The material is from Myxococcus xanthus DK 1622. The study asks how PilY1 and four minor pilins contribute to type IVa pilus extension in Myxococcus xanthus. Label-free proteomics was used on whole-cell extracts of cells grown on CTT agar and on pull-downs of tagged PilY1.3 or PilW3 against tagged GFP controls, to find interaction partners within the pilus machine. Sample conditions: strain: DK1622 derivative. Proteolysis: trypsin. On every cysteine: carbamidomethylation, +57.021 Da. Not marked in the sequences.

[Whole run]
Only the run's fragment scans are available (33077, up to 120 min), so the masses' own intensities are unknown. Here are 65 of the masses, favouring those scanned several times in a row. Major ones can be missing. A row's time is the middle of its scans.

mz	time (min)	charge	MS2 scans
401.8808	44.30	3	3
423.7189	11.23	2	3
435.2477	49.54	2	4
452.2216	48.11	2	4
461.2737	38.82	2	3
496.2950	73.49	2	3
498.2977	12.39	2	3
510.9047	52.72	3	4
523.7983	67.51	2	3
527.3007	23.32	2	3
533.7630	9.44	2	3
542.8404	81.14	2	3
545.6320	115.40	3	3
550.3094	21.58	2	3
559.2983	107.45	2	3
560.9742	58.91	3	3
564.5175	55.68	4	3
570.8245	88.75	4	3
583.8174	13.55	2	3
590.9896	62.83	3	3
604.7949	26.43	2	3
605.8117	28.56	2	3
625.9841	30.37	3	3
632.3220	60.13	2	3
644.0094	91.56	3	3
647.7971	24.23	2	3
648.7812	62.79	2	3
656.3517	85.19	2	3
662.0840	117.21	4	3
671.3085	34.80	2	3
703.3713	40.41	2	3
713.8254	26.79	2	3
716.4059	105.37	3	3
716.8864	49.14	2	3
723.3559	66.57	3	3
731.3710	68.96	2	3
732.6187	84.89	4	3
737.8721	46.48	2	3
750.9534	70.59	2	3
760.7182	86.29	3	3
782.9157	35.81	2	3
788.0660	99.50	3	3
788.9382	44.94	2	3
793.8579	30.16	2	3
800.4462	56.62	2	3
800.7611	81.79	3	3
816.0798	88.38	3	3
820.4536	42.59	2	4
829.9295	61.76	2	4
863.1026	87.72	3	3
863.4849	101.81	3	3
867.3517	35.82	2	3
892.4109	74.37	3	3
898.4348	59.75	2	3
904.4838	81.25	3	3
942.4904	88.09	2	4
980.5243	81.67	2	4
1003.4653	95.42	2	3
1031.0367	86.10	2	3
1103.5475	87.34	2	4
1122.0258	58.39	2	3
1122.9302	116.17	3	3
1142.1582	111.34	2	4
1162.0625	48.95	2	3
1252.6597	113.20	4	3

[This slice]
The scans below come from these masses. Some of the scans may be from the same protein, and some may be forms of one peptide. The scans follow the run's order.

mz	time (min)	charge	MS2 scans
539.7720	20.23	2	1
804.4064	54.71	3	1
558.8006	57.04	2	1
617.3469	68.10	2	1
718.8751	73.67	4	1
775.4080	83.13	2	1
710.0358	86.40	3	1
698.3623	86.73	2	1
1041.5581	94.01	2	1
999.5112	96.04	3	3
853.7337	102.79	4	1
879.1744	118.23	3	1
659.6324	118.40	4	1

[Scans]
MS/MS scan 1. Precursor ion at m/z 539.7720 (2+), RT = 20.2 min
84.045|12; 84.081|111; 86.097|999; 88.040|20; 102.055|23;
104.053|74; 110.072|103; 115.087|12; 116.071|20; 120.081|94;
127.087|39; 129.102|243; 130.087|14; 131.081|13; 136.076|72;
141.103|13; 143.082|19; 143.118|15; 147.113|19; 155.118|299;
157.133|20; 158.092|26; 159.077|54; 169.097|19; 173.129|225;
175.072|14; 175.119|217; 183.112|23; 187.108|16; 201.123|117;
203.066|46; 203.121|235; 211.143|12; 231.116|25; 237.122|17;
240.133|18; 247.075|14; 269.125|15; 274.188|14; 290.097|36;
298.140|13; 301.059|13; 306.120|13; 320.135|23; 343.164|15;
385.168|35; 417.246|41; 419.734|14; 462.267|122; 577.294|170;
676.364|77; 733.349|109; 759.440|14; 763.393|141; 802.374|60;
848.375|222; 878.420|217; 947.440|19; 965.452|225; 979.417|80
Peptide: LSDSVDSTVR
Confidence: 99%
From: Mce family protein (MXAN_3719, Q1D618)
Assignments:
imm(L/I)	86.097
imm(D)	88.040
y1-NH3	158.092
internal SV-H2O	169.097
a2	173.129
internal SD-CO	175.072
y1	175.119
b2-H2O	183.112
internal SV	187.108
b2	201.123
internal SD	203.066
y2	274.188
internal SDS	290.097
b3-H2O	298.140
b4-H2O	385.168
y4	462.267
y5	577.294
y6	676.364
y7	763.393
y8	878.420
y9-H2O	947.440
y9	965.452
Looks chimeric with: VMDSNDLER (2+, m/z 539.75): b2 231.116, y3 417.246, y6 733.349, y7 848.375, y8 979.417

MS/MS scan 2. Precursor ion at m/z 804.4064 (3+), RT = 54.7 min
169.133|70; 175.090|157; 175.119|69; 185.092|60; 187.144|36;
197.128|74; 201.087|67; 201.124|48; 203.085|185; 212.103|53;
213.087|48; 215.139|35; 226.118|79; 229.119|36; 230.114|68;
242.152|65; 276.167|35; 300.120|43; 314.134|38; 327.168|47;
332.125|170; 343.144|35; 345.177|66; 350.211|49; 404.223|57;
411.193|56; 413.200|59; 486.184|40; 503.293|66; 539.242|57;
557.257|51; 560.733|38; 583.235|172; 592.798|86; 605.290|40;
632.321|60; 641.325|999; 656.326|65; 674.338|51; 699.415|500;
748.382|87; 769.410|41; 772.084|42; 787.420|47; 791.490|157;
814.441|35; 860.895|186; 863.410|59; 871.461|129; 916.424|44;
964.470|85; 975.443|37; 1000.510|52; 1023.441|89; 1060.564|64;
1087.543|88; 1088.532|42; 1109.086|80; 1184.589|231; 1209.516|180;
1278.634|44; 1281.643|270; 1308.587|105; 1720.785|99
Peptide: GSVTTEVLQTNPPSEGDPVVQTR
Confidence: 99%
From: Mce family protein (MXAN_3719, Q1D618)
Assignments:
internal PV-CO	169.133
y1	175.119
internal PS	185.092
internal PV	197.128
internal VT	201.124
internal NP	212.103
internal DP	213.087
b3-H2O	226.118
internal EV	229.119
internal QT	230.114
internal LQ	242.152
y2	276.167
internal PSE	314.134
b4-H2O	327.168
b4	345.177
y6++	350.211
y3	404.223
internal PSEGD	486.184
y4	503.293
b6-H2O	557.257
internal PPSEGD	583.235
y11++	592.798
y12-H2O++	632.321
y12++	641.325
b7-H2O	656.326
b7	674.338
y6	699.415
b8-H2O	769.410
b8	787.420
y7	814.441
y8	871.461
y9	1000.510
y10	1087.543
y11	1184.589
y12	1281.643
Looks chimeric with: MAEMTQPDSIVWCDGSEAEKK (3+, m/z 804.69): b2 203.085, b3 332.125, y7 748.382, y8 863.410, y9 1023.441, y10 1209.516, y11 1308.587, y15 1720.785

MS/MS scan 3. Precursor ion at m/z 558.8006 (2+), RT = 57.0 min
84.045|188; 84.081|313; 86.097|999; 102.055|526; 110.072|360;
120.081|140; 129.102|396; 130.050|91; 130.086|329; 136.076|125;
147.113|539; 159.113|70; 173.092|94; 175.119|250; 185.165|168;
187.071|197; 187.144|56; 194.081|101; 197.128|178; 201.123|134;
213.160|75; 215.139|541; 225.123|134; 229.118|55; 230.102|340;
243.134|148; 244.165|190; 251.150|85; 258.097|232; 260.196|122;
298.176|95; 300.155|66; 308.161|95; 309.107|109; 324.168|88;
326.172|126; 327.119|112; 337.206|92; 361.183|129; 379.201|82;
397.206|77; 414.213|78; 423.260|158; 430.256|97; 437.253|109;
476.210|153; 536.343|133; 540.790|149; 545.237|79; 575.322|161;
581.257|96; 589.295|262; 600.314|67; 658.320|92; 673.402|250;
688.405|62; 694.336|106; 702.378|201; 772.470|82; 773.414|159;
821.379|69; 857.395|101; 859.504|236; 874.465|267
Peptide: ELTALLDADR
Confidence: 90%
Runners-up: ELGELPTVMK (prob. 5%)
Assignments, taking the likeliest candidate:
imm(E-H2O)	84.045
imm(L/I)	86.097
a1	102.055
y1	175.119
a2	215.139
b2-H2O	225.123
b2	243.134
internal LDA	300.155
b3-H2O	326.172
y3	361.183
b4-H2O	397.206
y4	476.210
y5	589.295
y6	702.378
y7	773.414
y8	874.465

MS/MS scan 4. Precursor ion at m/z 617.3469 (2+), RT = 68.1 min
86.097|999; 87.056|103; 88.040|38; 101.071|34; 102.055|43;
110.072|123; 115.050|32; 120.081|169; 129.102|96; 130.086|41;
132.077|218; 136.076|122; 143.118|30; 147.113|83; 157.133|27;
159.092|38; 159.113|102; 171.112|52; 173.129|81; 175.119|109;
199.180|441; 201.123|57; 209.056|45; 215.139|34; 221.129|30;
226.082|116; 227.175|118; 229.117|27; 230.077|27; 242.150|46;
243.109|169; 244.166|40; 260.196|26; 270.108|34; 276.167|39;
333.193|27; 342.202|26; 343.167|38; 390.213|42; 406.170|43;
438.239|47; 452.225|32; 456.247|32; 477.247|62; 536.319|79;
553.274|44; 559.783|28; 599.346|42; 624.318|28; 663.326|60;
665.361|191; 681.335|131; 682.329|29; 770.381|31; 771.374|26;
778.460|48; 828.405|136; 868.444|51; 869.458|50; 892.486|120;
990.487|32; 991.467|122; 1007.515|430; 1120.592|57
Peptide: IIDNIEFITR
Confidence: 99%
From: Mce family protein (MXAN_3719, Q1D618)
Assignments:
imm(L/I)	86.097
imm(N)	87.056
imm(D)	88.040
imm(E)	102.055
imm(F)	120.081
y1	175.119
a2	199.180
internal ID-CO	201.123
internal IT	215.139
b2	227.175
internal ID	229.117
internal DN	230.077
y2	276.167
b3	342.202
b4-H2O	438.239
b4	456.247
y4	536.319
y5	665.361
b7-NH3	828.405
y7	892.486
y8-NH3	990.487
y8	1007.515
y9	1120.592
Looks chimeric with: NQYFGFSGWK (2+, m/z 617.29): y1 147.113, b2 243.109, y2 333.193, y3 390.213, b3 406.170, y4 477.247, y6 681.335, y8 991.467

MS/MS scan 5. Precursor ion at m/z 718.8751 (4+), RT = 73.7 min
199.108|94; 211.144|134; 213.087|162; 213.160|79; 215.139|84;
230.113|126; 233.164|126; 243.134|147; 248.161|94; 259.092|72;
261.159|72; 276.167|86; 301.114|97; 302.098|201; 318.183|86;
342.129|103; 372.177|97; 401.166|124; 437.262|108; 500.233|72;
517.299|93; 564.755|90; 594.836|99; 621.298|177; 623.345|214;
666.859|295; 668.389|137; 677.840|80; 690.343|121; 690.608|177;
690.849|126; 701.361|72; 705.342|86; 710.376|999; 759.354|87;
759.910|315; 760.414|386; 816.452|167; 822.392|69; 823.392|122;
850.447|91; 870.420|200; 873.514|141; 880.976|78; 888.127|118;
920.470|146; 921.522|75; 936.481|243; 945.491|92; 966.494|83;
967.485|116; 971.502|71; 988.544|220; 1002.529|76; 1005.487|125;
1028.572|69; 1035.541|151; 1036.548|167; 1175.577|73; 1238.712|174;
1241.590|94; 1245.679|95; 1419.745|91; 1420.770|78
Peptide: LPDETEGKIEELVSSGSIDSIRPTATK
Confidence: 99%
From: Phosphoglucosamine mutase (glmM, Q1D498)
Assignments:
internal PT	199.108
b2	211.144
internal PD	213.087
internal LV	213.160
internal IE-CO	215.139
internal IE	243.134
y2	248.161
internal EE	259.092
internal PDE	342.129
internal IEE	372.177
y8++	437.262
y5	517.299
y11++	594.836
b11++	621.298
y12++	623.345
y13++	666.859
b12++	677.840
y26++++	690.608
y14++	710.376
y15++	759.910
y15++ 13C	760.414
y16++	816.452
b8	870.420
y8	873.514
y17++	880.976
y25+++	888.127
y26+++	920.470
y18-H2O++	936.481
y18++	945.491
y9	988.544
b11	1241.590
y12	1245.679
y14	1419.745

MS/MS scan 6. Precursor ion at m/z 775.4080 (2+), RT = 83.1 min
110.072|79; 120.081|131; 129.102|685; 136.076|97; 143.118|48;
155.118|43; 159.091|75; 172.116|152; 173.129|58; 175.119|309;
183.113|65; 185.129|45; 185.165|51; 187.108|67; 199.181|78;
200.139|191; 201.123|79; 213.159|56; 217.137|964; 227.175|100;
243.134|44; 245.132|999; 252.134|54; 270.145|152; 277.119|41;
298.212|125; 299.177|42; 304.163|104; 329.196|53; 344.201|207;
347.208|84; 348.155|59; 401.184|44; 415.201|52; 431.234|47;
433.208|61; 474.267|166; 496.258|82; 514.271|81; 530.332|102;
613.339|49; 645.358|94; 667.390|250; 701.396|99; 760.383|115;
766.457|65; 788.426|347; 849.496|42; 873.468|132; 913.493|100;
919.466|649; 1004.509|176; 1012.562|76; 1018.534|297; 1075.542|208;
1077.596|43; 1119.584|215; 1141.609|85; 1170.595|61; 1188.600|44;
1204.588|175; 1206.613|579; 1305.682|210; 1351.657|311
Peptide: MLVSTVMSNIGLER
Confidence: 99%
From: Phosphoglucosamine mutase (glmM, Q1D498)
Assignments:
internal TV-CO	173.129
y1	175.119
internal TV-H2O	183.113
internal LV-CO	185.165
internal VS	187.108
internal TV	201.123
internal LV	213.159
a2	217.137
internal LE	243.134
b2	245.132
y2	304.163
b3	344.201
b4	431.234
y4	474.267
b5-H2O	514.271
b6-H2O	613.339
y6	701.396
y7	788.426
y8	919.466
y9	1018.534
y10	1119.584
y11-H2O	1188.600
y11	1206.613
y12	1305.682

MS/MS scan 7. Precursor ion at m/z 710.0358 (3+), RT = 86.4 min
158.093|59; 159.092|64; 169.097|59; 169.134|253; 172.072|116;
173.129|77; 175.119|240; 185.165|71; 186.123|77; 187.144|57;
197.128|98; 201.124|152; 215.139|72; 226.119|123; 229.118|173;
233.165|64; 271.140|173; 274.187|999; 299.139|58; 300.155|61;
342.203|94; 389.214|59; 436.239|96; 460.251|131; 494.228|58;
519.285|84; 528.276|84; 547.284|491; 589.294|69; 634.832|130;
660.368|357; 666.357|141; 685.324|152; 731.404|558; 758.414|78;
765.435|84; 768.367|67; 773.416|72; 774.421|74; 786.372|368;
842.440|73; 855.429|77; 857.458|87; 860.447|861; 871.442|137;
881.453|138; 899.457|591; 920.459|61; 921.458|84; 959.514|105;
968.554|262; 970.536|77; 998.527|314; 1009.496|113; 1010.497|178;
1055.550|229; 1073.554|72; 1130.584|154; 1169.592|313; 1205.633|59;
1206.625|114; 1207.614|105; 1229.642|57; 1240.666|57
Peptide: NADRLDTIVGNVEAISADVR
Confidence: 99%
From: Mce family protein (MXAN_3719, Q1D618)
Assignments:
a2	158.093
internal GN	172.072
internal IS-CO	173.129
y1	175.119
internal TI-CO	187.144
internal TI-H2O	197.128
internal IS	201.124
internal TI	215.139
internal LD	229.118
internal VGN	271.140
y2	274.187
internal VEA	300.155
y3	389.214
y4	460.251
b10++	528.276
y5	547.284
b12++	634.832
y6	660.368
b6	685.324
y7	731.404
b7-H2O	768.367
b7	786.372
y8-H2O	842.440
y8	860.447
b8-H2O	881.453
b8	899.457
y9	959.514
a9	970.536
b9	998.527
b10	1055.550
y10	1073.554
y11	1130.584
b11	1169.592
y12	1229.642

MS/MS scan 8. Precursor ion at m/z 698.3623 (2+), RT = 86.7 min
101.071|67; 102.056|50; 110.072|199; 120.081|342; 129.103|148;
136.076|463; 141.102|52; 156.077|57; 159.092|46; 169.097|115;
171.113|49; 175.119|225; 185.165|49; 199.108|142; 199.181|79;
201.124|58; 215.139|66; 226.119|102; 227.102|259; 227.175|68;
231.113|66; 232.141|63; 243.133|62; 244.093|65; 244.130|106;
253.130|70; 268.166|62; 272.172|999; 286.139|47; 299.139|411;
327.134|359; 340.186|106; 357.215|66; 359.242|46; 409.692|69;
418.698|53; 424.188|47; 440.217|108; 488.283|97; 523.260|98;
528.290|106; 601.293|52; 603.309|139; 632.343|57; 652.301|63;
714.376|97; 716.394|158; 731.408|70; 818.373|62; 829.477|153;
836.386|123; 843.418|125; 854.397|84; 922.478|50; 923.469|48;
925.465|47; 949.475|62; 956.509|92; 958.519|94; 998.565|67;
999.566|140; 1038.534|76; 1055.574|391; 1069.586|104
Peptide: YYLLELVDDPR
Confidence: 99%
From: Mce family protein (MXAN_3719, Q1D618)
Assignments:
imm(E)	102.056
imm(Y)	136.076
y1	175.119
y2	272.172
a2	299.139
b2	327.134
b3	440.217
y5	601.293
y6	714.376
y7	843.418
y8	956.509
y9	1069.586
Looks chimeric with: TAHNVETTLAPELLDELAR (3+, m/z 698.37): y3 359.242, y4 488.283, b5 523.260, y5 603.309, b6 652.301, y6 716.394, y7 829.477, b8 854.397, y8 958.519, y9 1055.574

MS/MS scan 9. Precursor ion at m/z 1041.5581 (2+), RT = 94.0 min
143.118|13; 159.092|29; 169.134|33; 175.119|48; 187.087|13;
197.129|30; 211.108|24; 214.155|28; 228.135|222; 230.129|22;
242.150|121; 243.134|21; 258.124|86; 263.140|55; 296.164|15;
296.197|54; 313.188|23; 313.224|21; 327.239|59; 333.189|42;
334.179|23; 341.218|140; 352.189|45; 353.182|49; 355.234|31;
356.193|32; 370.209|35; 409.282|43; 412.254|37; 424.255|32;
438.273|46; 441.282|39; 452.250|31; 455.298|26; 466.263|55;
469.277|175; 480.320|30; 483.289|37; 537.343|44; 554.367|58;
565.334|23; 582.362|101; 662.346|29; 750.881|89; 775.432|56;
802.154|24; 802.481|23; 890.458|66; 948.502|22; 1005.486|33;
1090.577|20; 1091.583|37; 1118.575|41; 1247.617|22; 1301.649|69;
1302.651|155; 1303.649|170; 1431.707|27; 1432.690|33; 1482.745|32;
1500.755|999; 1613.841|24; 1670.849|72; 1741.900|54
Peptide: VQIAGIPVGEIDDISLEGTR
Confidence: 99%
From: Mce family protein (MXAN_3719, Q1D618)
Assignments:
internal PV-CO	169.134
y1	175.119
internal PV	197.129
b2-NH3	211.108
internal QI-CO	214.155
b2	228.135
internal QI	242.150
internal EI	243.134
internal QIA	313.188
a3	313.224
y3	333.189
b3	341.218
internal IAGI	355.234
internal QIAG	370.209
b4	412.254
a5	441.282
b5-NH3	452.250
b5	469.277
a6	554.367
b6-NH3	565.334
b6	582.362
y6	662.346
y14++	750.881
y7	775.432
y8	890.458
y9	1005.486
y10	1118.575
y11	1247.617
y14-H2O	1482.745
y14	1500.755
y15	1613.841
y16	1670.849
y17	1741.900

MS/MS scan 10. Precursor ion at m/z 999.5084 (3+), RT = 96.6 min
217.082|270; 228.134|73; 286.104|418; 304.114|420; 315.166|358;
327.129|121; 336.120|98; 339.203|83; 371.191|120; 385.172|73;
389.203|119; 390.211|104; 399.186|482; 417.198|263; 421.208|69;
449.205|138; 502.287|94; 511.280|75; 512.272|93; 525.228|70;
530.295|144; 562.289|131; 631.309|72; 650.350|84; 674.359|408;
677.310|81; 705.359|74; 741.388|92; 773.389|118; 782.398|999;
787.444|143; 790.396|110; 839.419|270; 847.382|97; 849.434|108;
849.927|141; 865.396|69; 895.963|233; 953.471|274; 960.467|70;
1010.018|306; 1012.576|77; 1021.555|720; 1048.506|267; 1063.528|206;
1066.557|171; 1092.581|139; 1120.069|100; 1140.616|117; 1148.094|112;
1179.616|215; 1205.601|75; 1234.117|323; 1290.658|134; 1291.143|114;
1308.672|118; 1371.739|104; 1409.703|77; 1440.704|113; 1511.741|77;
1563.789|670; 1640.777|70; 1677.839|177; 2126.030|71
Peptide: SESLLGDYLLDLNPGTESAPHLGSGGQIR
Confidence: 99%
From: Mce family protein (MXAN_3719, Q1D618)
Assignments:
b2	217.082
internal LN	228.134
b3-H2O	286.104
b3	304.114
internal GDY	336.120
internal PGTE	385.172
a4	389.203
b4-H2O	399.186
b4	417.198
internal LGDY	449.205
y10++	511.280
b5-H2O	512.272
y7	674.359
y14++	705.359
y16-H2O++	773.389
y16++	782.398
y8	787.444
y17++	839.419
b8-H2O	847.382
b8	865.396
y18++	895.963
y19++	953.471
b9-H2O	960.467
y20++	1010.018
y10	1021.555
y21++	1066.557
y11	1092.581
y22++	1148.094
y12	1179.616
y23++	1205.601
b24++	1234.117
y25++	1290.658
y13	1308.672
y14	1409.703
y16	1563.789
y17	1677.839
Looks chimeric with: SNLVGMGVLPLQFEAGQDAQSLGLTGHEK (3+, m/z 999.51): b3 315.166, y7 741.388, y14 1440.704, y15 1511.741

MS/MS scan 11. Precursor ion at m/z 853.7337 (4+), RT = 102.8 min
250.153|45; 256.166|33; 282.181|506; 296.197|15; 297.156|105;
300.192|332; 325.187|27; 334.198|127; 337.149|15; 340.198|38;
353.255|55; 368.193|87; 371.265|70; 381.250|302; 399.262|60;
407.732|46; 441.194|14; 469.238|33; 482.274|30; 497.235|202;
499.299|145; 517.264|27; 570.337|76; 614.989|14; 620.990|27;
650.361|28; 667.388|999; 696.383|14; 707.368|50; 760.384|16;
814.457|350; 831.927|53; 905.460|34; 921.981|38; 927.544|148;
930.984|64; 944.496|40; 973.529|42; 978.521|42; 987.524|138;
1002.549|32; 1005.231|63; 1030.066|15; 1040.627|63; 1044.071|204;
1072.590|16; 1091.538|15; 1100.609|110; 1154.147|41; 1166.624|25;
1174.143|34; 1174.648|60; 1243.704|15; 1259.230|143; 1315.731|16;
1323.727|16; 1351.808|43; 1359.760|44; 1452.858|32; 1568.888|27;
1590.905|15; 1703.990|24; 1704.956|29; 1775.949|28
Peptide: VVTVPGAAAEPLPVVHVAHDTPTLLLFPAPINR
Confidence: 90%
From: DUF2381 family protein (MXAN_3181, Q1D7I9)
Assignments:
y4++	250.153
b3-H2O	282.181
internal PVV	296.197
internal PGAA	297.156
b3	300.192
internal PIN	325.187
y6++	334.198
internal PGAAA	368.193
a4	371.265
b4-H2O	381.250
b4	399.262
y7++	407.732
y4-NH3	482.274
internal PGAAAE	497.235
y4	499.299
y5	570.337
y6-NH3	650.361
y6	667.388
y7	814.457
y8	927.544
y29+++	1005.231
y9	1040.627
y21++	1154.147
y23++	1259.230
y12	1351.808
y13	1452.858
y15	1704.956

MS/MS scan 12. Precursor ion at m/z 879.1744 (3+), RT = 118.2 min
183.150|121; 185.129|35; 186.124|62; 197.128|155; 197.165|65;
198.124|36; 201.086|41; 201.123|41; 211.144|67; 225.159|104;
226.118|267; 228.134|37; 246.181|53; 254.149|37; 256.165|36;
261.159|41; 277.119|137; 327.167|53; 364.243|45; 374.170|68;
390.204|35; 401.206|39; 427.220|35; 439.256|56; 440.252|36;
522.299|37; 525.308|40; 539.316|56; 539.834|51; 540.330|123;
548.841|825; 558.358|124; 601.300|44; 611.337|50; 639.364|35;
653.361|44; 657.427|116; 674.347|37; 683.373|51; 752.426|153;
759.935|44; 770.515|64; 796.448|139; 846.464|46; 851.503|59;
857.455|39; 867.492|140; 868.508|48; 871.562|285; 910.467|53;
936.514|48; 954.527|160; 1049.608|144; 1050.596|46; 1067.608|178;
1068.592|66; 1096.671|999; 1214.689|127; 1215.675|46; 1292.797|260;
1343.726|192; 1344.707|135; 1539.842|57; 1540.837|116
Peptide: AGKPLSELASIFEPVPQTLVNVVVK
Confidence: 99%
From: Phosphoglucosamine mutase (glmM, Q1D498)
Assignments:
internal PL-CO	183.150
internal LA	185.129
internal GK	186.124
internal PV	197.128
internal PQ-CO	198.124
internal LS	201.123
internal PL	211.144
internal PQ	226.118
y2	246.181
internal IF	261.159
internal FE	277.119
internal PQT	327.167
internal FEP	374.170
internal IFE	390.204
internal SELA	401.206
internal PLSE	427.220
internal PQTL	440.252
b11-H2O++	525.308
internal PQTLV	539.316
y10-H2O++	539.834
y10-NH3++	540.330
y10++	548.841
y5	558.358
internal PLSELA	611.337
internal PQTLVN	653.361
y6	657.427
b7	683.373
y7	770.515
b8	796.448
b9	867.492
y8	871.562
b10-H2O	936.514
b10	954.527
b11-H2O	1049.608
b11-NH3	1050.596
b11	1067.608
y10	1096.671
b12	1214.689
y12	1292.797
b13	1343.726
b15	1539.842

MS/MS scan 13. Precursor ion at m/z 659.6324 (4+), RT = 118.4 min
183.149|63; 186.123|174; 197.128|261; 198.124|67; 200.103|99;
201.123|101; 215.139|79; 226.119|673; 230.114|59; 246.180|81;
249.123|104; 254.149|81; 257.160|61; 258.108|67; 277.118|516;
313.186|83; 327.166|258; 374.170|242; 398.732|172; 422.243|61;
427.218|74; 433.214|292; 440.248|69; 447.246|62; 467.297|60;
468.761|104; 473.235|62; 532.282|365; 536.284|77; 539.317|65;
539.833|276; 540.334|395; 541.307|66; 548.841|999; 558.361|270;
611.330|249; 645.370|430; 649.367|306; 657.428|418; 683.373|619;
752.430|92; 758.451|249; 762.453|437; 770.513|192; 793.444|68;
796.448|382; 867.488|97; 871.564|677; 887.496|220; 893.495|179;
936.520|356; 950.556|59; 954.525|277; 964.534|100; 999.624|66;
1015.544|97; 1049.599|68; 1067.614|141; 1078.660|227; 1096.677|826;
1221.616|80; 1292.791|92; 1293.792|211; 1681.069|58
The same neutral mass as scan 12, at another charge and at about the same time. The peaks in common include that scan's y2, y5, y6, y7, y8, y10, y10++ and y12.
Peptide: AGKPLSELASIFEPVPQTLVNVVVK
Confidence: 99%
From: Phosphoglucosamine mutase (glmM, Q1D498)
Assignments:
internal GK	186.123
internal PV	197.128
internal PQ-CO	198.124
internal LS	201.123
internal TL	215.139
internal PQ	226.119
internal QT	230.114
y2	246.180
internal FE-CO	249.123
b3	257.160
internal FE	277.118
internal VNV	313.186
internal PQT	327.166
internal FEP	374.170
b8++	398.732
internal PLSE	427.218
internal PQTL	440.248
b5	467.297
b10-H2O++	468.761
internal PQTLV	539.317
y10-H2O++	539.833
y10-NH3++	540.334
y10++	548.841
y5	558.361
y6	657.428
b7	683.373
y7	770.513
b8	796.448
b9	867.488
y8	871.564
b10-H2O	936.520
b10	954.525
y9	999.624
b11-H2O	1049.599
b11	1067.614
y10-H2O	1078.660
y10	1096.677
y12	1292.791

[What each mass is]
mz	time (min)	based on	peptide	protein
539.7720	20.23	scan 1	LSDSVDSTVR	Mce family protein (Q1D618)
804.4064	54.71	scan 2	GSVTTEVLQTNPPSEGDPVVQTR	Mce family protein (Q1D618)
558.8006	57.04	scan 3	ELTALLDADR	-
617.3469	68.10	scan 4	IIDNIEFITR	Mce family protein (Q1D618)
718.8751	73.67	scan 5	LPDETEGKIEELVSSGSIDSIRPTATK	glmM
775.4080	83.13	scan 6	MLVSTVMSNIGLER	glmM
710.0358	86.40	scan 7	NADRLDTIVGNVEAISADVR	Mce family protein (Q1D618)
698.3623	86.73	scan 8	YYLLELVDDPR	Mce family protein (Q1D618)
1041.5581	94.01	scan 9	VQIAGIPVGEIDDISLEGTR	Mce family protein (Q1D618)
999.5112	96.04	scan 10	SESLLGDYLLDLNPGTESAPHLGSGGQIR	Mce family protein (Q1D618)
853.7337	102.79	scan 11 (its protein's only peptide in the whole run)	VVTVPGAAAEPLPVVHVAHDTPTLLLFPAPINR	DUF2381 family protein (Q1D7I9) (rests on one peptide)
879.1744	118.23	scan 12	AGKPLSELASIFEPVPQTLVNVVVK	glmM
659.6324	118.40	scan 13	AGKPLSELASIFEPVPQTLVNVVVK	glmM

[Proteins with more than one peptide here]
- Scans 1, 2, 4, 7, 8, 9 and 10: 7 peptides of Mce family protein (MXAN_3719, Q1D618). These scans cover residues 57-76, 99-127, 179-188, 190-209, 222-231 and 348-381 of its 509 residues.
- Scans 5, 6, 12 and 13: 3 peptides of Phosphoglucosamine mutase (glmM, Q1D498). These scans cover residues 128-154, 290-303 and 366-390 of its 458 residues.